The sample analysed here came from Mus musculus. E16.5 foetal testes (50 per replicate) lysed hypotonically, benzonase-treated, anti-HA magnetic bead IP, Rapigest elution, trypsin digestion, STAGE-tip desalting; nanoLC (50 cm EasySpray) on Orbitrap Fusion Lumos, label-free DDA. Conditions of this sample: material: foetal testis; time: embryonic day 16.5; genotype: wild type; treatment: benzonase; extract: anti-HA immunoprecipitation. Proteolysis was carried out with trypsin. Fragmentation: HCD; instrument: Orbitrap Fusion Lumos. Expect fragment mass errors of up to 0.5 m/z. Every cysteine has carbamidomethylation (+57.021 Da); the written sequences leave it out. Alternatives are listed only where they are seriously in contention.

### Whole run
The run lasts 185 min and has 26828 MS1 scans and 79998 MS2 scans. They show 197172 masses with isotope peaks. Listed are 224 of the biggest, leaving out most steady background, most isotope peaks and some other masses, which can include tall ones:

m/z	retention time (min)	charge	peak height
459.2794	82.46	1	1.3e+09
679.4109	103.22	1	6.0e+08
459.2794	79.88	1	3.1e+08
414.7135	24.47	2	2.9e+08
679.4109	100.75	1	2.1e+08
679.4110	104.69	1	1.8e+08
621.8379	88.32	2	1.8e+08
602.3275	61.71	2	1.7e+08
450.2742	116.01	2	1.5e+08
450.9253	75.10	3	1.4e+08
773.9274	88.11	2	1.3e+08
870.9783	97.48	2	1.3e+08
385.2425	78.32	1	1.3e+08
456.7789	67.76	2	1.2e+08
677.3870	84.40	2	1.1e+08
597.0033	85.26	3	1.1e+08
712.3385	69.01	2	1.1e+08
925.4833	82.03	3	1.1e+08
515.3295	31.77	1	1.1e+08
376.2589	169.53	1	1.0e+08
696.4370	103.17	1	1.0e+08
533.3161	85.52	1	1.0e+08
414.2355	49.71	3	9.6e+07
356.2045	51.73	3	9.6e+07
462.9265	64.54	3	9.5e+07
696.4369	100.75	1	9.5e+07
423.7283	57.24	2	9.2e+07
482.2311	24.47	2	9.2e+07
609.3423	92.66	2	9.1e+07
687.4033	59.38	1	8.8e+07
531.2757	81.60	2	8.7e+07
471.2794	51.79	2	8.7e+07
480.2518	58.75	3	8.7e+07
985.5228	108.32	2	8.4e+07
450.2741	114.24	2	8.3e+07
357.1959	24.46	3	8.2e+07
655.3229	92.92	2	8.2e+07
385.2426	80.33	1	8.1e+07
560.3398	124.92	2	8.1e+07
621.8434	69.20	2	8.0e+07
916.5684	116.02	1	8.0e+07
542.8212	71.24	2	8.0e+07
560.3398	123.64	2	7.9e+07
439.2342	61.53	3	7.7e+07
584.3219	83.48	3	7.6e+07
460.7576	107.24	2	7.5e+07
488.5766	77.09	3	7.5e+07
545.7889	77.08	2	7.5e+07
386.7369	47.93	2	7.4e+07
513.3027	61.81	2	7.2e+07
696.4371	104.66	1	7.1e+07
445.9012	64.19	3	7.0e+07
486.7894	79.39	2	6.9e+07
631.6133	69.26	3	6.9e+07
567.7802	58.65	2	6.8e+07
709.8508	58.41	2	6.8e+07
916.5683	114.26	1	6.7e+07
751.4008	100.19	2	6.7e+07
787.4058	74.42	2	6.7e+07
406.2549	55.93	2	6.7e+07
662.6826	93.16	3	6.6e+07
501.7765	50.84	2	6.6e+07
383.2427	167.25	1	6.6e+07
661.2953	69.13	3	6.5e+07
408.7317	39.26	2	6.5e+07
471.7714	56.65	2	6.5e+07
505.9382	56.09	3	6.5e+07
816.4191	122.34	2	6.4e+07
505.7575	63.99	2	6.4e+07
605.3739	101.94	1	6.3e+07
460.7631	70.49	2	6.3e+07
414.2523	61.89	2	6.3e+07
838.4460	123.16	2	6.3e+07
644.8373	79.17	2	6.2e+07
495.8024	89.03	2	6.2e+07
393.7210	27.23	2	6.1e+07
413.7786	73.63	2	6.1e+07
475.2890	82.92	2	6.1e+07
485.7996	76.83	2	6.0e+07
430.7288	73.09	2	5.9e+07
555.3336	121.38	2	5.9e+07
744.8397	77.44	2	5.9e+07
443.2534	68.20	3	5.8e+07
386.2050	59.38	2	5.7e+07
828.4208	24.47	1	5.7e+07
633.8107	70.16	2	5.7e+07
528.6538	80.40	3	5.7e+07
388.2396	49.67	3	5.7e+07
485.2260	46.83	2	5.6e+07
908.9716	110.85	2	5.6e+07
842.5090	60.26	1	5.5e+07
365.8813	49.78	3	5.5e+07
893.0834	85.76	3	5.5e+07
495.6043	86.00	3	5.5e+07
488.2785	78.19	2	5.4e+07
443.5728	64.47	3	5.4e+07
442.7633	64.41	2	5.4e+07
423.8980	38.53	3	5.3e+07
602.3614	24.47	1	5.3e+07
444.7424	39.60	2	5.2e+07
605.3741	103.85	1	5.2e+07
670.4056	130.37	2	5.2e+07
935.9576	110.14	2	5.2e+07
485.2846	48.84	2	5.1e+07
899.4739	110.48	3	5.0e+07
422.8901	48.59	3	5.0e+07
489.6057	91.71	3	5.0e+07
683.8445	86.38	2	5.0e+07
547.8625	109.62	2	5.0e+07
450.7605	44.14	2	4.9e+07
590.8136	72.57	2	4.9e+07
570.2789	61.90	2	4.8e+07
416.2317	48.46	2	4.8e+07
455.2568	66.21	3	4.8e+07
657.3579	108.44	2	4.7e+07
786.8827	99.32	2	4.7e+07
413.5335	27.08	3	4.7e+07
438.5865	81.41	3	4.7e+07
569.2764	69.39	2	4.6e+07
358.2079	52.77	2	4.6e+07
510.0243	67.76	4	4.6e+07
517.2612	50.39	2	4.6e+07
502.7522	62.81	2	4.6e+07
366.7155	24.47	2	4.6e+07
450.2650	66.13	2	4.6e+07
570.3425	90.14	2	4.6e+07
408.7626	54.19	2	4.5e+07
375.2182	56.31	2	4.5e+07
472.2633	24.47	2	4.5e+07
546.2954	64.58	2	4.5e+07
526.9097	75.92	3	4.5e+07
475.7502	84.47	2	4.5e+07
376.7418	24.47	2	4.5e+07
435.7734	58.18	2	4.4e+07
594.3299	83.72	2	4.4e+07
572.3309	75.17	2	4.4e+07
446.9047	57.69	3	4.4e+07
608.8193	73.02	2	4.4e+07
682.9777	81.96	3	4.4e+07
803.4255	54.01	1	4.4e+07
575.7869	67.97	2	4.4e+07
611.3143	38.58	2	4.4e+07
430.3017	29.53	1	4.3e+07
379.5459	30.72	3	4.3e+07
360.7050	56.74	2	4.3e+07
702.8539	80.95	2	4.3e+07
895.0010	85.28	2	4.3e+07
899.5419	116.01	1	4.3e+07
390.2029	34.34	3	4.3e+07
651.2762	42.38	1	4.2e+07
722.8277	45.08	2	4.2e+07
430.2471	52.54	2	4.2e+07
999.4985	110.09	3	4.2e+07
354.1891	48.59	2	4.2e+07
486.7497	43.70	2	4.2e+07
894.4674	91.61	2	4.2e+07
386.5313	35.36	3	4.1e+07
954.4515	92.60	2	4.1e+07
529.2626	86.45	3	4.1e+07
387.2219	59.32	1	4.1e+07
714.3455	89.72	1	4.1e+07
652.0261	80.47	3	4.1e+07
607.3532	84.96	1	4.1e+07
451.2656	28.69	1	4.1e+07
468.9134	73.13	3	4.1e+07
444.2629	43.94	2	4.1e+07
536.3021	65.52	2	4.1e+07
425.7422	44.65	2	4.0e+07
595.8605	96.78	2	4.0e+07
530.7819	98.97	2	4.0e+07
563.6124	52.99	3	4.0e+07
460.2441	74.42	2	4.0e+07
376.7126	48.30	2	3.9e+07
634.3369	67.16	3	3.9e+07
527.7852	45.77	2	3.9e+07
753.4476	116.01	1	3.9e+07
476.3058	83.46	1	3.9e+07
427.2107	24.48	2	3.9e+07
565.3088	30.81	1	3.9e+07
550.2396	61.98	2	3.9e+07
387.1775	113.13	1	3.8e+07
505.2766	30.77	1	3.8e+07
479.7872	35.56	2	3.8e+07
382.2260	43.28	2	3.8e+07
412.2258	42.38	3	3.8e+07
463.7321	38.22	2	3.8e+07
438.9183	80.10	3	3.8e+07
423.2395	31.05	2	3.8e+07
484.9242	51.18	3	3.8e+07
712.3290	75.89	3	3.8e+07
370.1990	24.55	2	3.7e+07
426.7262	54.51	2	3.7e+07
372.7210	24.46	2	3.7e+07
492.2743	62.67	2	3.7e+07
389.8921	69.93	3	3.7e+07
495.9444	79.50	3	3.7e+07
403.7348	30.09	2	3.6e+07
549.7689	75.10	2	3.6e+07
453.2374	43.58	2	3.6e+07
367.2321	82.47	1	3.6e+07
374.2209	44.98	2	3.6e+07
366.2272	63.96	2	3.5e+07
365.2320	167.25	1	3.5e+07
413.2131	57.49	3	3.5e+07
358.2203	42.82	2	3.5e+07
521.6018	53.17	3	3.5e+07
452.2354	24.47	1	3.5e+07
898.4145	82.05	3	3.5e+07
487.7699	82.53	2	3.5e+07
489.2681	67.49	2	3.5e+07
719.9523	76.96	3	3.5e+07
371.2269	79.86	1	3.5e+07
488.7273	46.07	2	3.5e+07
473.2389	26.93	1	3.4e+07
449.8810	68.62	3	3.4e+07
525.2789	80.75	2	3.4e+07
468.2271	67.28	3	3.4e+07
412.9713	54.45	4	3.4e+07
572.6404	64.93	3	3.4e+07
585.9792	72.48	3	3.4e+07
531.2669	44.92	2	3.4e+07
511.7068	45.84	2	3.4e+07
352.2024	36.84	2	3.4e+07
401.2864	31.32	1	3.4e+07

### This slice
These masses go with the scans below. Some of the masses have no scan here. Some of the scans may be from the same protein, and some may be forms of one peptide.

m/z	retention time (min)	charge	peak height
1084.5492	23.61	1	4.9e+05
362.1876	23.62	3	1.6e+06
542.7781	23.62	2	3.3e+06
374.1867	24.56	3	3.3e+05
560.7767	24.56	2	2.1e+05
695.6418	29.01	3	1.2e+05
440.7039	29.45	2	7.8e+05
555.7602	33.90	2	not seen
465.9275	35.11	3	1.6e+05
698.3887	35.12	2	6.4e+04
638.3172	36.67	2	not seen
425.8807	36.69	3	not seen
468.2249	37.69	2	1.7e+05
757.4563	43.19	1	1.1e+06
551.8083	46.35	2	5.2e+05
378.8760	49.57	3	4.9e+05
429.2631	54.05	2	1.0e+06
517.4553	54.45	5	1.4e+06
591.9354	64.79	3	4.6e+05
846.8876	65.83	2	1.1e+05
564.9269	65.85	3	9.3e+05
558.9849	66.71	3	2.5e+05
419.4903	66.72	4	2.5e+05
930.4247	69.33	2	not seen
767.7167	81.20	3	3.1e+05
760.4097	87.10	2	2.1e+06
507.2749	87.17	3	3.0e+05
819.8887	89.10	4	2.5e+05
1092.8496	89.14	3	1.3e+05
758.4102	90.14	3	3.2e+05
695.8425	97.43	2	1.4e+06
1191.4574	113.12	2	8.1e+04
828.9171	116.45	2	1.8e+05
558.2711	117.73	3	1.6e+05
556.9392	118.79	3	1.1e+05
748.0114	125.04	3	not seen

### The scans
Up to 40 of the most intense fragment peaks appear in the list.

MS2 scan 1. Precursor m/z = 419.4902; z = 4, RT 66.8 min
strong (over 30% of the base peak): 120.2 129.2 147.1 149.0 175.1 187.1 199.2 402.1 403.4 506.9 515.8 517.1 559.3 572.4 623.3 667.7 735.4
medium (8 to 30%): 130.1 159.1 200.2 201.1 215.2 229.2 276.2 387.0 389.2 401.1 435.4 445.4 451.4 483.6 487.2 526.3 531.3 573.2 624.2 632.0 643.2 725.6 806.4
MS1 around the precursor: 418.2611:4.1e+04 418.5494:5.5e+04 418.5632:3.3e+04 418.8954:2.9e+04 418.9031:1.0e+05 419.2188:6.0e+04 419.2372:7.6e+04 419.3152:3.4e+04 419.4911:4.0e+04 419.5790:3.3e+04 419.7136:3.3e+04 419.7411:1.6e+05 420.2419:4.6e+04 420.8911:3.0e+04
First choice: LLDAKEQAAAFKLEK (99%)
Source protein: ATP-dependent RNA helicase DHX29 (Dhx29, Q6PGC1)
Ion assignments: y1 (147.1), y2 (276.2), y3 (389.2), y6 (735.4), y7 (806.4), y11^2+ (632.0), y12^2+ (667.7), y12^3+ (445.4), y13^3+ (483.6), b8^2+ (435.4), y1-18 (129.2), a2 (199.2), F immonium (120.2)

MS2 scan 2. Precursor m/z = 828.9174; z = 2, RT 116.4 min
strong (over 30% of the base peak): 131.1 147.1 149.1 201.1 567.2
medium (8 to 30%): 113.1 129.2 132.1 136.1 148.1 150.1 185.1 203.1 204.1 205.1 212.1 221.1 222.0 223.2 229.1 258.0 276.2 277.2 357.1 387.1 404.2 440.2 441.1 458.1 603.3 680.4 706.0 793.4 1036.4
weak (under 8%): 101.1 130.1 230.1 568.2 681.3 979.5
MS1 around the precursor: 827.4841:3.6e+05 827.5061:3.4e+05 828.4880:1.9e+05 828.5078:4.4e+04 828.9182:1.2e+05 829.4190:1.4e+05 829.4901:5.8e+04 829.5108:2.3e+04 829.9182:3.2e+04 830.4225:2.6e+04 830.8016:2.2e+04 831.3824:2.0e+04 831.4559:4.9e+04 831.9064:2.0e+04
First choice: DLQTYGWLLYQEK (99%)
Source protein: ATP-dependent RNA helicase DHX29 (Dhx29, Q6PGC1)
Ion assignments: y1 (147.1), y2 (276.2), y3 (404.2), y4 (567.2), y5 (680.4), y6 (793.4), y7 (979.5), y8 (1036.4), b2 (229.1), b3 (357.1), b4 (458.1), y1-18 (129.2), y2-18 (258.0), y3-17 (387.1), b4-18 (440.2), b5-18 (603.3), a2 (201.1), Y immonium (136.1), y4 isotope (568.2), y5 isotope (681.3)

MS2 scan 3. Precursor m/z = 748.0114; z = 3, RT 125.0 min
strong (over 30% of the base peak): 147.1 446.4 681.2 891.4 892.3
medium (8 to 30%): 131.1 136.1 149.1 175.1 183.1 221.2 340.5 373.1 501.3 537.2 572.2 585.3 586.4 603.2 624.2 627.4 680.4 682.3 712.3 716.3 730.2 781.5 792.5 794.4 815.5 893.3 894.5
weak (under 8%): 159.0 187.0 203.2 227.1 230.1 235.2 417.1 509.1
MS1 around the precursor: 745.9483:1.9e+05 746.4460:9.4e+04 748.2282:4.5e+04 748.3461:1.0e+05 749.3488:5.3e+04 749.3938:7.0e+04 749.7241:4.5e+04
First choice: WGPFDLVYGSTQPLGSSCDR (90%)
Source protein: DNA (cytosine-5)-methyltransferase 3-like (Dnmt3l, Q9CWR8)
Ion assignments: y1 (175.1), y4 (537.2), y5 (624.2), y6 (681.2), y7 (794.4), y8 (891.4), y8^2+ (446.4), b5 (603.2), b6 (716.3), b7 (815.5), b14^2+ (781.5), b2-17 (227.1), b5-18 (585.3), Y immonium (136.1), y6 isotope (682.3), y8 isotope (892.3)

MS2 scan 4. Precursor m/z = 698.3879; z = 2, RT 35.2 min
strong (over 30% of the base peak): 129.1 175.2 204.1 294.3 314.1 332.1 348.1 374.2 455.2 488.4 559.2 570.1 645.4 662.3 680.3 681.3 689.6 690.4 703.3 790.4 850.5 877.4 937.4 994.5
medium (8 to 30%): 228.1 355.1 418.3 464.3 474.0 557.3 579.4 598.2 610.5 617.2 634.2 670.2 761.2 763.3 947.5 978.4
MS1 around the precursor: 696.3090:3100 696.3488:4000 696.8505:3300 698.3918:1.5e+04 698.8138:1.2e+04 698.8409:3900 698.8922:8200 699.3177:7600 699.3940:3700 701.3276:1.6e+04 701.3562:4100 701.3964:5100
First choice: HRVVVVAGETGSGK (90%)
Source protein: ATP-dependent RNA helicase DHX29 (Dhx29, Q6PGC1)
Ion assignments: y2 (204.1), y4 (348.1), b2 (294.3), b9 (947.5), y1-18 (129.1), y7-18 (617.2), a4 (464.3), p-18^2+ (689.6)

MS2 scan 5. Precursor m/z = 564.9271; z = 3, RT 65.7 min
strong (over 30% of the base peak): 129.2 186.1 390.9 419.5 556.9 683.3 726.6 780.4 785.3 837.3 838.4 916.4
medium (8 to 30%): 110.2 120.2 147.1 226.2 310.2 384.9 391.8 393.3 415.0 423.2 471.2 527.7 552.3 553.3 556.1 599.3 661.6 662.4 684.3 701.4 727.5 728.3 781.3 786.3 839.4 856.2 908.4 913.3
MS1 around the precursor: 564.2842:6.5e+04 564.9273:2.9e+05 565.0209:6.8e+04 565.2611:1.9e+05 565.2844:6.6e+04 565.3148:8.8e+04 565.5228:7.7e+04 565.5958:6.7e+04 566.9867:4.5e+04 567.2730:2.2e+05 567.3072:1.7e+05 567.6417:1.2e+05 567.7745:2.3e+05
First choice: AFHDQEGAGPMEIYK (99%)
Source protein: DNA (cytosine-5)-methyltransferase 3-like (Dnmt3l, Q9CWR8)
Ion assignments: y1 (147.1), y2 (310.2), y3 (423.2), y4 (552.3), y5 (683.3), y6 (780.4), y6^2+ (390.9), y7 (837.3), y7^2+ (419.5), y8 (908.4), b4 (471.2), b5 (599.3), b6 (728.3), b7 (785.3), b7^2+ (393.3), b8 (856.2), b9 (913.3), y1-18 (129.2), F immonium (120.2), y5 isotope (684.3), y6 isotope (781.3), b7 isotope (786.3), y7 isotope (838.4)

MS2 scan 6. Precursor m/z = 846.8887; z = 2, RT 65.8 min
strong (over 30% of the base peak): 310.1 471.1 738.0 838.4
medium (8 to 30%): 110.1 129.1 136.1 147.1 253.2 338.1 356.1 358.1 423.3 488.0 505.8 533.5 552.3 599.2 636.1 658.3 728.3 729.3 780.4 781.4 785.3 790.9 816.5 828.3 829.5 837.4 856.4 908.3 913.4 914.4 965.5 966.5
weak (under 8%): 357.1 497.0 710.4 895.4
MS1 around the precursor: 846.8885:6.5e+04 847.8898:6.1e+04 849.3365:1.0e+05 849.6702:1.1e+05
Same neutral mass as scan 5, in a different charge state and at about the same time. Shared peaks include scan 5's b9, y1, y2, y3, y4, y6, y7 and y8.
First choice: AFHDQEGAGPMEIYK (99%)
Source protein: DNA (cytosine-5)-methyltransferase 3-like (Dnmt3l, Q9CWR8)
Ion assignments: y1 (147.1), y2 (310.1), y3 (423.3), y4 (552.3), y6 (780.4), y7 (837.4), y8 (908.3), y9 (965.5), y13^2+ (738.0), b3 (356.1), b4 (471.1), b5 (599.2), b6 (728.3), b7 (785.3), b8 (856.4), b9 (913.4), b10^2+ (505.8), y1-18 (129.1), b3-18 (338.1), b6-18 (710.4), b9-18 (895.4), a8 (828.3), H immonium (110.1), Y immonium (136.1), b3 isotope (357.1), b6 isotope (729.3), b9 isotope (914.4), y9 isotope (966.5)

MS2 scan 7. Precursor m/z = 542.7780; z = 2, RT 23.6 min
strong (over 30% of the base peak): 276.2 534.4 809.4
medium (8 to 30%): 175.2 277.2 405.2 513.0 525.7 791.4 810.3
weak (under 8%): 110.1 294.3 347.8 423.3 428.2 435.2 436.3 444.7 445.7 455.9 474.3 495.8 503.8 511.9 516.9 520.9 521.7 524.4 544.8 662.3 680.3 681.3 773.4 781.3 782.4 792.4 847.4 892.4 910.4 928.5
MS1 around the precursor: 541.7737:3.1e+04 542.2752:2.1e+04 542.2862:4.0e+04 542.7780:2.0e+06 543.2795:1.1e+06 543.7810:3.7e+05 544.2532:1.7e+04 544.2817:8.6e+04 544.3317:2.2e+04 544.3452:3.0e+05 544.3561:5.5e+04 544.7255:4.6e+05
First choice: HREKEETR (99%)
Source protein: Pre-mRNA 3'-end-processing factor FIP1 (Fip1l1, Q9D824)
Ion assignments: y1 (175.2), y2 (276.2), y7^2+ (474.3), b2 (294.3), b3 (423.3), b5 (680.3), b6 (809.4), b7 (910.4), y6-18 (773.4), b7-18 (892.4), y3 or b3-18 (405.2), y6 or b6-18 (791.4), b5 isotope (681.3), b6 isotope (810.3)

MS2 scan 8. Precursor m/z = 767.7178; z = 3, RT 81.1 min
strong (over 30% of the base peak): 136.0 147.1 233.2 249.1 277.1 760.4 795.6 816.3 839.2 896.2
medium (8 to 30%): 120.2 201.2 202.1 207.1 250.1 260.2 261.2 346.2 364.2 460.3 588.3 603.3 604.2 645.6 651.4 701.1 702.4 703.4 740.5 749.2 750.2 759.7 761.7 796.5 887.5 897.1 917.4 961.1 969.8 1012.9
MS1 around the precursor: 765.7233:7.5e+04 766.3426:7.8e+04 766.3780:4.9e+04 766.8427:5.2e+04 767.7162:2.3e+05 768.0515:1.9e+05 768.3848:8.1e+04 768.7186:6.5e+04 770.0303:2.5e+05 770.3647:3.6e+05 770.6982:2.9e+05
First choice: IYSFNSANDSGGSANLDKSILK (99%)
Source protein: ATP-dependent RNA helicase DHX29 (Dhx29, Q6PGC1)
Ion assignments: y1 (147.1), y2 (260.2), y4 (460.3), y5 (588.3), y6 (703.4), y7 (816.3), y13^2+ (645.6), y16^2+ (795.6), y17^2+ (839.2), y18^2+ (896.2), y19^2+ (969.8), b2 (277.1), b3 (364.2), b3-18 (346.2), a2 (249.1), p-18^3+ (761.7), F immonium (120.2), Y immonium (136.0)

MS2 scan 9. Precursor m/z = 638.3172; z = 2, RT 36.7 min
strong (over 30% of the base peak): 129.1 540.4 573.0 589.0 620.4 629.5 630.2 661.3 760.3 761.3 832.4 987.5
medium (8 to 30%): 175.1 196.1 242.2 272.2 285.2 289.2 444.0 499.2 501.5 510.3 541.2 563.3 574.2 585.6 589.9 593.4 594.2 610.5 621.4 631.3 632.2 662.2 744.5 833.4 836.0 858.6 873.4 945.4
First choice: KCNIVCTQPR (99%)
Source protein: ATP-dependent RNA helicase DHX29 (Dhx29, Q6PGC1)
Ion assignments: y1 (175.1), y2 (272.2), y5 (661.3), y6 (760.3), y7 (873.4), y8 (987.5), y9^2+ (574.2), b2 (289.2), b4-17 (499.2), p-18^2+ (629.5), p-17^2+ (630.2), y5 isotope (662.2), y6 isotope (761.3)

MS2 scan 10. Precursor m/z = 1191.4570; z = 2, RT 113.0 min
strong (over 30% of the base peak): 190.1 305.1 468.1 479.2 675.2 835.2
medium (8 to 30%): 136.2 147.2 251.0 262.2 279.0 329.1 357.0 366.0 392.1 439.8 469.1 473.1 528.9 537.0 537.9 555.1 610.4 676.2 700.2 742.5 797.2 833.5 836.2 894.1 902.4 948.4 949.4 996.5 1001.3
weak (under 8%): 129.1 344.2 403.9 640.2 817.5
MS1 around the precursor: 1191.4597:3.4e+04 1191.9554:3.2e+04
First choice: [Acetyl]-M[Oxidation]DYSYDEDLDELCPVCGDK (99%)
Source protein: Steroidogenic factor 1 (Nr5a1, P33242)
Ion assignments: y1 (147.2), y2 (262.2), y4 (479.2), y6 (675.2), y7 (835.2), y8 (948.4), b1 (190.1), b2 (305.1), b3 (468.1), b4 (555.1), y1-18 (129.1), y7-18 (817.5), b4-18 (537.0), b5-18 (700.2), Y immonium (136.2), b3 isotope (469.1), y6 isotope (676.2), y7 isotope (836.2)

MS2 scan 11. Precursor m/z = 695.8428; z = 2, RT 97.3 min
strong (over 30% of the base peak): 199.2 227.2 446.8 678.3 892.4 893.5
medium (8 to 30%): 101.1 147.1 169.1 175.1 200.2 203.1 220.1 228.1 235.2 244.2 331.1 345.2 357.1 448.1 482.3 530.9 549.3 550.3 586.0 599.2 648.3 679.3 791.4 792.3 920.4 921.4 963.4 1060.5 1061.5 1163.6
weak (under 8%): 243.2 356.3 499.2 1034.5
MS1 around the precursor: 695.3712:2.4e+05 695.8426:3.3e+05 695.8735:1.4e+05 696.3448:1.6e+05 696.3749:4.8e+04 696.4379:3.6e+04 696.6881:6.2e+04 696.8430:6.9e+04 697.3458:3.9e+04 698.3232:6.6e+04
First choice: SDQPAPFSLLCR (99%)
Source protein: Steroidogenic factor 1 (Nr5a1, P33242)
Ion assignments: y3 (448.1), y5 (648.3), y7 (892.4), y7^2+ (446.8), y8 (963.4), y8^2+ (482.3), y9 (1060.5), y9^2+ (530.9), b2 (203.1), b3 (331.1), b5 (499.2), y10-18^2+ (586.0), y1 or a2 (175.1), y7 isotope (893.5), y9 isotope (1061.5)

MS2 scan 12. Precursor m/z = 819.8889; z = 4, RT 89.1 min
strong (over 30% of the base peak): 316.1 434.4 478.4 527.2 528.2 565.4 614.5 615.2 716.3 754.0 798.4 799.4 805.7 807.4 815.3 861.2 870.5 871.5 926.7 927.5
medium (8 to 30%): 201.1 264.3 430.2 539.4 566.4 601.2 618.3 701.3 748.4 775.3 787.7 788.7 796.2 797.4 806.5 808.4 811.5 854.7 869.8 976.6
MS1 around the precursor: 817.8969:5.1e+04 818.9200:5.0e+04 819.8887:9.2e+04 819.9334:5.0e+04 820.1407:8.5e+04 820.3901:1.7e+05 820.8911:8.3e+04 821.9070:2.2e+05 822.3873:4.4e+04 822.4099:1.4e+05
First choice: SSPALKEDSVDVVLEDCKEPLS[Phospho]PSSPPTGR (85%); or other (15%)
Source protein: DNA (cytosine-5)-methyltransferase 3-like (Dnmt3l, Q9CWR8)
Ion assignments: y4 (430.2), y5 (527.2), y5^2+ (264.3), y6 (614.5), y7 (701.3), y8 (798.4), y15^2+ (854.7), b11^2+ (565.4), y9-98^2+ (434.4), y11-98^2+ (539.4), y17-98^2+ (926.7), y8 isotope (799.4)

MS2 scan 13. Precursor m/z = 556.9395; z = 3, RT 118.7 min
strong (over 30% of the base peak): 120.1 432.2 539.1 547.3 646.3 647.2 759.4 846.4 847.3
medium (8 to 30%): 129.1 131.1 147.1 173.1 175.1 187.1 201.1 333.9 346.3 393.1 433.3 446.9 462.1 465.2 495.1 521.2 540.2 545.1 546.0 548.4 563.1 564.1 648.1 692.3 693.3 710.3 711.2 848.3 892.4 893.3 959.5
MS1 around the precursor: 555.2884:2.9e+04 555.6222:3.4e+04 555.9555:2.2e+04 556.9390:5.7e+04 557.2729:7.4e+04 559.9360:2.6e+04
First choice: M[Oxidation]ADQTFISIVDWAR (99%)
Source protein: Steroidogenic factor 1 (Nr5a1, P33242)
Ion assignments: y1 (175.1), y3 (432.2), y4 (547.3), y5 (646.3), y6 (759.4), y7 (846.4), y8 (959.5), b4 (462.1), b5 (563.1), b6 (710.3), b2-18 (201.1), b6-18 (692.3), b8-18 (892.4), F immonium (120.1), y3 isotope (433.3), y4 isotope (548.4), b5 isotope (564.1), y5 isotope (647.2), b6 isotope (711.2), y7 isotope (847.3)

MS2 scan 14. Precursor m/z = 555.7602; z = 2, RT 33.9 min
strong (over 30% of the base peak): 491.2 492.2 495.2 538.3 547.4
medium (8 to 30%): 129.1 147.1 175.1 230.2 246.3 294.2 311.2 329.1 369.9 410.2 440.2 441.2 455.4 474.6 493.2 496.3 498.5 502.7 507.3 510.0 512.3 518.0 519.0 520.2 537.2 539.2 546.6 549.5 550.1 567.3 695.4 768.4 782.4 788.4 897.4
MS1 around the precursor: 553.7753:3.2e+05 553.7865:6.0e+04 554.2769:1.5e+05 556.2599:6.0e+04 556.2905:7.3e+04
First choice: GRDYQNAMR (99%)
Source protein: DNA (cytosine-5)-methyltransferase 3-like (Dnmt3l, Q9CWR8)
Ion assignments: y1 (175.1), y4 (491.2), y4^2+ (246.3), y6 (782.4), y7 (897.4), b3 (329.1), b4 (492.2), b3-18 (311.2), b7-17 (788.4), b4 isotope (493.2)

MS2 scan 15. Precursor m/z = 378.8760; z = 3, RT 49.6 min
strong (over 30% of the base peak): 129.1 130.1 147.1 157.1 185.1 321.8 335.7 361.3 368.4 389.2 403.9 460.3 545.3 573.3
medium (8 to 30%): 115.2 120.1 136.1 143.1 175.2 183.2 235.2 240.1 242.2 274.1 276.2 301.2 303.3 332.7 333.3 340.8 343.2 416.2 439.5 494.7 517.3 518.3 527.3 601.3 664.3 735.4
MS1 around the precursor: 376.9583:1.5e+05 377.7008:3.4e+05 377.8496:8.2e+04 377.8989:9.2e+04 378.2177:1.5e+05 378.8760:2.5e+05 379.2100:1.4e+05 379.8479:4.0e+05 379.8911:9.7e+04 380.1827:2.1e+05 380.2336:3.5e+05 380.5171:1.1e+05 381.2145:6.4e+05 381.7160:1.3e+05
Compared with scan 1, the neutral mass is about 540.33 Da lighter. The peaks in common include that scan's y1, y2, y3 and y6.
First choice: EQAAAFKLEK (99%)
Source protein: ATP-dependent RNA helicase DHX29 (Dhx29, Q6PGC1)
Ion assignments: y1 (147.1), y2 (276.2), y3 (389.2), y4 (517.3), y5 (664.3), y5^2+ (332.7), y6 (735.4), y6^2+ (368.4), y7^2+ (403.9), y8^2+ (439.5), y1-18 (129.1), b6-17 (601.3), F immonium (120.1)

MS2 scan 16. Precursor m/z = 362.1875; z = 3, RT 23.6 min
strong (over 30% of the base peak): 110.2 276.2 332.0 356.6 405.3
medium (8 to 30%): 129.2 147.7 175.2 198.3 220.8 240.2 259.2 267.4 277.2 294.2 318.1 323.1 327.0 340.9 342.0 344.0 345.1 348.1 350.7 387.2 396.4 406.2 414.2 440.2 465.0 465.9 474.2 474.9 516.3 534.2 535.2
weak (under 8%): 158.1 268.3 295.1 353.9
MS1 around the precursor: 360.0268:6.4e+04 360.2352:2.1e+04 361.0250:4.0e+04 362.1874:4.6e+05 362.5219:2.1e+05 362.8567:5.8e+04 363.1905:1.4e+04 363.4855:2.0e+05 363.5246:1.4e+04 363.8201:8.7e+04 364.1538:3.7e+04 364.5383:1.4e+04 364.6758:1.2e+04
The same neutral mass as scan 7, at another charge and at about the same time. Shared peaks include that scan's b2, y1, y2 and y7^2+.
First choice: HREKEETR (99%)
Source protein: Pre-mRNA 3'-end-processing factor FIP1 (Fip1l1, Q9D824)
Ion assignments: y1 (175.2), y2 (276.2), y3 (405.3), y4 (534.2), y5^2+ (332.0), y7^2+ (474.2), b2 (294.2), b2^2+ (147.7), b5^2+ (340.9), y1-17 (158.1), y3-18 or y6-18^2+ (387.2), y6^2+ or b6-18^2+ (396.4), p-18^3+ (356.6), H immonium (110.2), y3 isotope (406.2), y4 isotope (535.2)

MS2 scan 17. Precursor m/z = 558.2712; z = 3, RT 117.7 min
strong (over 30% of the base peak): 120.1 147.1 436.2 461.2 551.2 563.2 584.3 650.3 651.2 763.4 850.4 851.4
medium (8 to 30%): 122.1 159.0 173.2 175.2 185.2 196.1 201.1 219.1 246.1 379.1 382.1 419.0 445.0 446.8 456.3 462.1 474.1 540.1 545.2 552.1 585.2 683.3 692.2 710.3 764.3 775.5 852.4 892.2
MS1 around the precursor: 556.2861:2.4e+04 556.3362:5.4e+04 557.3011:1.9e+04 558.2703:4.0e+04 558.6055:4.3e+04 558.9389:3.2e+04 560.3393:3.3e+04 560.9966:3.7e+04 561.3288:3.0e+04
Relative to scan 13, the neutral mass is about 4.00 Da heavier. The peaks in common include scan 13's b5, b6 and y1. Moved by the same mass: scan 13's y3 to 436.2, y4 to 551.2, y5 to 650.3, y6 to 763.4, y7 to 850.4.
First choice: M[Oxidation]ADQTFISIVDW[Trp->Kynurenin]AR (90%)
Source protein: Steroidogenic factor 1 (Nr5a1, P33242)
Ion assignments: y1 (175.2), y2 (246.1), y3 (436.2), y4 (551.2), y5 (650.3), y6 (763.4), y6^2+ (382.1), y7 (850.4), b2 (219.1), b5 (563.2), b6 (710.3), b2-18 (201.1), b4-17 (445.0), b5-18 (545.2), b6-18 (692.2), b8-18^2+ (446.8), F immonium (120.1), y4 isotope (552.1), y5 isotope (651.2), y6 isotope (764.3), y7 isotope (851.4)

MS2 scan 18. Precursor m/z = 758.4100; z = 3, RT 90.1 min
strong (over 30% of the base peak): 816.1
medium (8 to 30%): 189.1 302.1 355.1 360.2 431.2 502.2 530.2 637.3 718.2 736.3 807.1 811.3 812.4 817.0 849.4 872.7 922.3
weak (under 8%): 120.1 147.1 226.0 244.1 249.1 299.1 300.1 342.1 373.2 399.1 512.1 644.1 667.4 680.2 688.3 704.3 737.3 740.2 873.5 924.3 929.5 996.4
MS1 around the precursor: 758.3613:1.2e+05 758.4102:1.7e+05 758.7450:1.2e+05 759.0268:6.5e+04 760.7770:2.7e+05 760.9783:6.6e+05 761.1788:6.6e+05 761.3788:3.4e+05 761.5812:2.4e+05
First choice: MGLEVIPVTSTTN[Deamidated]KITVQQGR (90%)
Source protein: Pre-mRNA 3'-end-processing factor FIP1 (Fip1l1, Q9D824)
Ion assignments: y3 (360.2), y6 (688.3), y8 (929.5), y12^2+ (667.4), y13^2+ (718.2), y15^2+ (816.1), y16^2+ (872.7), y17^2+ (922.3), b2 (189.1), b3 (302.1), b4 (431.2), b5 (530.2), y3-18 (342.1), y15-18^2+ (807.1), a5 (502.2)

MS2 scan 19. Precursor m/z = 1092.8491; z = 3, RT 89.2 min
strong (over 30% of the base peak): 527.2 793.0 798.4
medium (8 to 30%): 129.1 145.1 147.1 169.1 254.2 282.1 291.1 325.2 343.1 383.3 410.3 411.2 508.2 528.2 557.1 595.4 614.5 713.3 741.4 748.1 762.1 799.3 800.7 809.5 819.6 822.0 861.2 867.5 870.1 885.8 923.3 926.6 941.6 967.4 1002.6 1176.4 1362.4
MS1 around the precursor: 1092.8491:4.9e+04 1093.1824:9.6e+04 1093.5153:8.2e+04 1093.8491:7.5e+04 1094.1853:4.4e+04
The same neutral mass as scan 12, at another charge and at about the same time. Shared peaks include that scan's y5, y6 and y8.
First choice: SSPALKEDSVDVVLEDCKEPLS[Phospho]PSSPPTGR (60%); or other (40%)
Source protein: DNA (cytosine-5)-methyltransferase 3-like (Dnmt3l, Q9CWR8), if the peptide is right
Ion assignments: y5 (527.2), y6 (614.5), y8 (798.4), b4 (343.1), b7 (713.3), b10^2+ (508.2), b17^2+ (923.3), y9-98 (867.5), y14-98^2+ (748.1), y16-98^2+ (870.1), y17-98^2+ (926.6), y25-98^2+ (1362.4), b3-18 (254.2), b4-18 (325.2), a2 (147.1), y5 isotope (528.2), y8 isotope (799.3)

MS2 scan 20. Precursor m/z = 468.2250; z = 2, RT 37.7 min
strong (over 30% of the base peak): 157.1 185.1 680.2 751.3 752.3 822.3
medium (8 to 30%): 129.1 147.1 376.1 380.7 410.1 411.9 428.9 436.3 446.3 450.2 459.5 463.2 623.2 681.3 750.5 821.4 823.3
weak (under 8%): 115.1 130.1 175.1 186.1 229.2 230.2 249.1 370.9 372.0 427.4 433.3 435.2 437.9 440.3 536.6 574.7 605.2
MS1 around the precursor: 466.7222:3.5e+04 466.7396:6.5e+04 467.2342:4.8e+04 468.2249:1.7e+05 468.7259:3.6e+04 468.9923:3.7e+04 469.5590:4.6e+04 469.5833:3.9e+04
First choice: LAAGCCGVK (99%)
Source protein: AMMECR1-like protein (Ammecr1l, Q8JZZ6)
Ion assignments: y1 (147.1), y4 (463.2), y5 (623.2), y6 (680.2), y7 (751.3), y7^2+ (376.1), y8 (822.3), y8^2+ (411.9), b2 (185.1), y1-18 (129.1), y2-17 (229.2), a2 (157.1), p-18^2+ (459.5), y6 isotope (681.3), y7 isotope (752.3), y8 isotope (823.3)

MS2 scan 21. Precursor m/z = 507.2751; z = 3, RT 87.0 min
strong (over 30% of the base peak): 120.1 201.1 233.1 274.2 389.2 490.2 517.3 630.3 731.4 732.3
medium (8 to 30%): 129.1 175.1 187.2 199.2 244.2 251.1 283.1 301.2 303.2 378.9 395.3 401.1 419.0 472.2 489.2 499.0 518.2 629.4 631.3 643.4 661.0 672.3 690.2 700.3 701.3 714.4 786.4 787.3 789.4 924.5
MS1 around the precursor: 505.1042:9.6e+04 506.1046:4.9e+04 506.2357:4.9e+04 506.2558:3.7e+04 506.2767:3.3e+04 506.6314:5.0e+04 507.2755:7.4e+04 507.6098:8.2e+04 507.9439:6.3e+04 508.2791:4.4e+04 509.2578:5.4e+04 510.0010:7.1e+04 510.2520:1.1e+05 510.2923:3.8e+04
First choice: FLQTEAVTLQDVR (99%)
Source protein: DNA (cytosine-5)-methyltransferase 3-like (Dnmt3l, Q9CWR8)
Ion assignments: y1 (175.1), y2 (274.2), y4 (517.3), y5 (630.3), y6 (731.4), b4 (490.2), b6 (690.2), b7 (789.4), b7^2+ (395.3), b4-18 (472.2), b6-18 (672.3), a2 (233.1), y3 or b3 (389.2), F immonium (120.1), y4 isotope (518.2), y5 isotope (631.3), y6 isotope (732.3)

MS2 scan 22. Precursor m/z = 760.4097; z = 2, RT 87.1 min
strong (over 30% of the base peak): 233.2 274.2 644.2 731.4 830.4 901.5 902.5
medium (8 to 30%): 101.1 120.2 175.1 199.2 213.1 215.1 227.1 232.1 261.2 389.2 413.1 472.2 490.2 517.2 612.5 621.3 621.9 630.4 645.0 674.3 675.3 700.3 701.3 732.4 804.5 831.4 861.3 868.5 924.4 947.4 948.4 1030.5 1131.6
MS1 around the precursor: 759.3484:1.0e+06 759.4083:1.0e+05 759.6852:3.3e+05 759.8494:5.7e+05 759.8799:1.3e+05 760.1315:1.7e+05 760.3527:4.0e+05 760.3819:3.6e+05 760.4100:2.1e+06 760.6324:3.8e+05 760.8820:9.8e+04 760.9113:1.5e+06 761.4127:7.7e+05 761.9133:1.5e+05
Same neutral mass as scan 21, at another charge and at about the same time. The peaks in common include that scan's b4, y1, y2, y4, y5 and y6.
First choice: FLQTEAVTLQDVR (99%)
Source protein: DNA (cytosine-5)-methyltransferase 3-like (Dnmt3l, Q9CWR8)
Ion assignments: y1 (175.1), y2 (274.2), y4 (517.2), y5 (630.4), y6 (731.4), y7 (830.4), y8 (901.5), y9 (1030.5), b2 (261.2), b4 (490.2), y11-18^2+ (621.3), b4-18 (472.2), a2 (233.2), y3 or b3 (389.2), y10 or b10 (1131.6), y6 isotope (732.4), y7 isotope (831.4), y8 isotope (902.5)

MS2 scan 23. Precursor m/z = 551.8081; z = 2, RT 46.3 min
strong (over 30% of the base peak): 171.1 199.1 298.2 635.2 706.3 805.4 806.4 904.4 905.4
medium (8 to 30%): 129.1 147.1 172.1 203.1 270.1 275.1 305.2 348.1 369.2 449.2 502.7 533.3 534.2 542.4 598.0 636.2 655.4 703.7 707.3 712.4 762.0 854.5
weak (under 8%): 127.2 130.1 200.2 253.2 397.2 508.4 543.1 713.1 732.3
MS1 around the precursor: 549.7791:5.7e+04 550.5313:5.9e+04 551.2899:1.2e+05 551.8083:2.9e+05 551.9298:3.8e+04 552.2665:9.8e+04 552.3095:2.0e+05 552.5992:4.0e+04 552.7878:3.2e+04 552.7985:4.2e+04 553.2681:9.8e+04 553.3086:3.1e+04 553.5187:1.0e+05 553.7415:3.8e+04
First choice: VVVVAGETGSGK (99%)
Source protein: ATP-dependent RNA helicase DHX29 (Dhx29, Q6PGC1)
Ion assignments: y1 (147.1), y4 (348.1), y5 (449.2), y7 (635.2), y8 (706.3), y9 (805.4), y10 (904.4), b2 (199.1), b3 (298.2), b4 (397.2), y1-18 (129.1), b6-17 (508.4), a2 (171.1), a3 (270.1), a4 (369.2), y7 isotope (636.2), y8 isotope (707.3), y9 isotope (806.4), y10 isotope (905.4)

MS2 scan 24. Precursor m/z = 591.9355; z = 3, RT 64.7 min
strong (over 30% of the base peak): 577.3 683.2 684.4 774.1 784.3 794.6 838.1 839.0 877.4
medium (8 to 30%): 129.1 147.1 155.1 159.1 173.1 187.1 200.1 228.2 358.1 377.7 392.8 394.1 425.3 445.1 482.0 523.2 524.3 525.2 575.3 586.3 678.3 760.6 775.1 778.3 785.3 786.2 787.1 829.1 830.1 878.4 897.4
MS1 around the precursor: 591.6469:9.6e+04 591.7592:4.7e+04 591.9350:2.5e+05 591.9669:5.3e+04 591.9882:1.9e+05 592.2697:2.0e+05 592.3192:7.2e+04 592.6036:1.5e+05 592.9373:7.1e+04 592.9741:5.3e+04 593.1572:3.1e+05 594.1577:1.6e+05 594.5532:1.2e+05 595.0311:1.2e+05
First choice: VSGYHYGLLTCESCK (99%)
Source protein: Steroidogenic factor 1 (Nr5a1, P33242) (or a close relative)
Ion assignments: y1 (147.1), y3 (394.1), y4 (523.2), y5 (683.2), y6 (784.3), y6^2+ (392.8), y7 (897.4), y13^2+ (794.6), y14^2+ (838.1), b2 (187.1), b8 (877.4), y1-18 (129.1), a2 (159.1), p-18^3+ (586.3), y6 isotope (785.3), b8 isotope (878.4)

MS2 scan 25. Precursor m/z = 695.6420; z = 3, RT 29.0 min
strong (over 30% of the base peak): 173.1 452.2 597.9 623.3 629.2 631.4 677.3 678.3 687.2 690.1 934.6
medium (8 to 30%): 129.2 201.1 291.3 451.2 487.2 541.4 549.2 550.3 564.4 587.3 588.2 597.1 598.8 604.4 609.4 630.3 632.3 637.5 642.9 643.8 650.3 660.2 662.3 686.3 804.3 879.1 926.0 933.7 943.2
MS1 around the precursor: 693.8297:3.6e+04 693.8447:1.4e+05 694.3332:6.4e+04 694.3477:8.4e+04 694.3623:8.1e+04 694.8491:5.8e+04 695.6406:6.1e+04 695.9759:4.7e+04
First choice: TVQNNKHYTCTESQSCK (90%)
Source protein: Steroidogenic factor 1 (Nr5a1, P33242)
Ion assignments: y5 (609.4), y14^2+ (879.1), y15^2+ (943.2), y15^3+ (629.2), y16^3+ (662.3), b2 (201.1), y1-18 (129.2), b7-18 (804.3), a2 (173.1), p-18^3+ (690.1)

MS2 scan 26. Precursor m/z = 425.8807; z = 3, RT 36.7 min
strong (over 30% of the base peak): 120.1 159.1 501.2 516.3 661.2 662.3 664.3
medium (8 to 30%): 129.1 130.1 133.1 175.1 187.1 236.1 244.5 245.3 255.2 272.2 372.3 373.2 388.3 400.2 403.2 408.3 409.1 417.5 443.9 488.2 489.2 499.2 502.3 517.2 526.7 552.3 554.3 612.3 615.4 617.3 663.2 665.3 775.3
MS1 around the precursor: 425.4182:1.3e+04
Same neutral mass as scan 9, in a different charge state and at about the same time. The peaks in common include that scan's y1, y2 and y5.
First choice: KCNIVCTQPR (99%)
Source protein: ATP-dependent RNA helicase DHX29 (Dhx29, Q6PGC1)
Ion assignments: y1 (175.1), y2 (272.2), y3 (400.2), y4 (501.2), y5 (661.2), b3 (403.2), b4 (516.3), b5 (615.4), b6 (775.3), b6^2+ (388.3), y2-17 (255.2), b4-17 (499.2), a4 (488.2), y4 isotope (502.3), b4 isotope (517.2), y5 isotope (662.3)

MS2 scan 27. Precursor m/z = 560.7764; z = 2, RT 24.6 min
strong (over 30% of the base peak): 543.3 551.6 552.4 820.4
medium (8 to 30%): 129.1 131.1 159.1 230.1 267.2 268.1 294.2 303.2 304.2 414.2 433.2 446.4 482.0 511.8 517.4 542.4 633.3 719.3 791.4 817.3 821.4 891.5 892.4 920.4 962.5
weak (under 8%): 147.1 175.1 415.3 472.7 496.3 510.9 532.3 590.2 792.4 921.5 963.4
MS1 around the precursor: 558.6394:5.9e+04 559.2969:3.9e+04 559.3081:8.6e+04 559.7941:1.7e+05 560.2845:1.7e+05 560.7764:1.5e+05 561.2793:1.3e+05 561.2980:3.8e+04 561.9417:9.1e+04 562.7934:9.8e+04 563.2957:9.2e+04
First choice: SAAATEEEKGK (99%)
Source protein: ATP-dependent RNA helicase DHX29 (Dhx29, Q6PGC1)
Ion assignments: y1 (147.1), y5 (590.2), y6 (719.3), y7 (820.4), y8 (891.5), y8^2+ (446.4), y9 (962.5), y9^2+ (482.0), y10^2+ (517.4), b2 (159.1), b3 (230.1), y1-18 (129.1), y9-18^2+ (472.7), a2 (131.1), p-18^2+ (551.6), y7 isotope (821.4), y8 isotope (892.4), y9 isotope (963.4)

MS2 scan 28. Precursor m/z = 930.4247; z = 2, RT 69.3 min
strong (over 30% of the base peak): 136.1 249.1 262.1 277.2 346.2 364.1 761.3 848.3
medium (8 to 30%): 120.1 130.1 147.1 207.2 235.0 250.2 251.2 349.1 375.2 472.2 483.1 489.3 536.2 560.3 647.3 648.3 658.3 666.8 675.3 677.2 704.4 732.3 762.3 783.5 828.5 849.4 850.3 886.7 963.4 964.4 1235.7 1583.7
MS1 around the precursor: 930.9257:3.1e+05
Against scan 8, this peptide measures about 441.30 Da lighter. The peaks in common include that scan's b2, b3 and y1. Moved by the same mass, divided by the ion's charge: scan 8's y6 to 262.1 (y2 here), y7 to 375.2 (y3 here), y18^2+ to 675.3 (y14^2+ here).
First choice: IYSFNSANDSGGSANLDK (99%)
Source protein: ATP-dependent RNA helicase DHX29 (Dhx29, Q6PGC1)
Ion assignments: y1 (147.1), y2 (262.1), y3 (375.2), y4 (489.3), y5 (560.3), y6 (647.3), y7 (704.4), y8 (761.3), y9 (848.3), y10 (963.4), y14^2+ (675.3), y16 (1583.7), b2 (277.2), b3 (364.1), y1-17 (130.1), y4-17 (472.2), b3-18 (346.2), a2 (249.1), a4 (483.1), F immonium (120.1), Y immonium (136.1), y8 isotope (762.3), y9 isotope (849.4), y10 isotope (964.4)

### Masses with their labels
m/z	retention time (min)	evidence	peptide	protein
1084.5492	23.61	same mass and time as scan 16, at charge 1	HREKEETR	Fip1l1
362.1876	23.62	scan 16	HREKEETR	Fip1l1
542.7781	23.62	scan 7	HREKEETR	Fip1l1
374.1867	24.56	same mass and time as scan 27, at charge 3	SAAATEEEKGK	Dhx29
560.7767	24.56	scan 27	SAAATEEEKGK	Dhx29
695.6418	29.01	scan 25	TVQNNKHYTCTESQSCK	Nr5a1
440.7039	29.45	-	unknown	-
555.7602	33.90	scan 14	GRDYQNAMR	Dnmt3l
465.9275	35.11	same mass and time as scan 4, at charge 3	HRVVVVAGETGSGK	Dhx29
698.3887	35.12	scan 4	HRVVVVAGETGSGK	Dhx29
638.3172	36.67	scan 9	KCNIVCTQPR	Dhx29
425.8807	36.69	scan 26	KCNIVCTQPR	Dhx29
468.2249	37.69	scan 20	LAAGCCGVK	Ammecr1l
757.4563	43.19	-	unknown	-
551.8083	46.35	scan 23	VVVVAGETGSGK	Dhx29
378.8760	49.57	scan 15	EQAAAFKLEK	Dhx29
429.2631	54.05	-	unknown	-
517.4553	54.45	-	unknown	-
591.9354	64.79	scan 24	VSGYHYGLLTCESCK	Nr5a1 (or a close relative)
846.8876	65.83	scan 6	AFHDQEGAGPMEIYK	Dnmt3l
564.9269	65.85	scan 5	AFHDQEGAGPMEIYK	Dnmt3l
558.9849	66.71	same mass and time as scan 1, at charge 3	LLDAKEQAAAFKLEK	Dhx29
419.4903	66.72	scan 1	LLDAKEQAAAFKLEK	Dhx29
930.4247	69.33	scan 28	IYSFNSANDSGGSANLDK	Dhx29
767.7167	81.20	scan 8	IYSFNSANDSGGSANLDKSILK	Dhx29
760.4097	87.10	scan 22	FLQTEAVTLQDVR	Dnmt3l
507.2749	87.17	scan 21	FLQTEAVTLQDVR	Dnmt3l
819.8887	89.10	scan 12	SSPALKEDSVDVVLEDCKEPLS[Phospho]PSSPPTGR	Dnmt3l
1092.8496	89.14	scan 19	SSPALKEDSVDVVLEDCKEPLS[Phospho]PSSPPTGR (uncertain)	Dnmt3l, if the peptide is right
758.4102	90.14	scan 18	MGLEVIPVTSTTN[Deamidated]KITVQQGR	Fip1l1
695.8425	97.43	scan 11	SDQPAPFSLLCR	Nr5a1
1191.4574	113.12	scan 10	[Acetyl]-M[Oxidation]DYSYDEDLDELCPVCGDK	Nr5a1
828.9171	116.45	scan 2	DLQTYGWLLYQEK	Dhx29
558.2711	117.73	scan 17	M[Oxidation]ADQTFISIVDW[Trp->Kynurenin]AR	Nr5a1
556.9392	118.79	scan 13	M[Oxidation]ADQTFISIVDWAR	Nr5a1
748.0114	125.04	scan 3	WGPFDLVYGSTQPLGSSCDR	Dnmt3l

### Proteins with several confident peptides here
- Scans 1, 2, 4, 8, 9, 15, 23, 26, 27 and 28: 9 peptides of ATP-dependent RNA helicase DHX29 (Dhx29, Q6PGC1). These scans cover residues 64-85, 269-283, 345-355, 587-600, 621-630 and 1260-1272 of its 1365 residues.
- Scans 3, 5, 6, 12, 14, 21 and 22: 5 peptides of DNA (cytosine-5)-methyltransferase 3-like (Dnmt3l, Q9CWR8). These scans cover residues 40-69, 200-214, 271-290 and 337-358 of its 421 residues. Scan 19 may belong here too.
- Scans 7, 16 and 18: 2 peptides of Pre-mRNA 3'-end-processing factor FIP1 (Fip1l1, Q9D824). These scans cover residues 196-216 and 520-527 of its 581 residues.
- Scans 10, 11, 13, 17, 24 and 25: 5 peptides of Steroidogenic factor 1 (Nr5a1, P33242). These scans cover residues 1-34, 40-56 and 257-282 of its 462 residues. 1 of the peptides could also come from a close relative.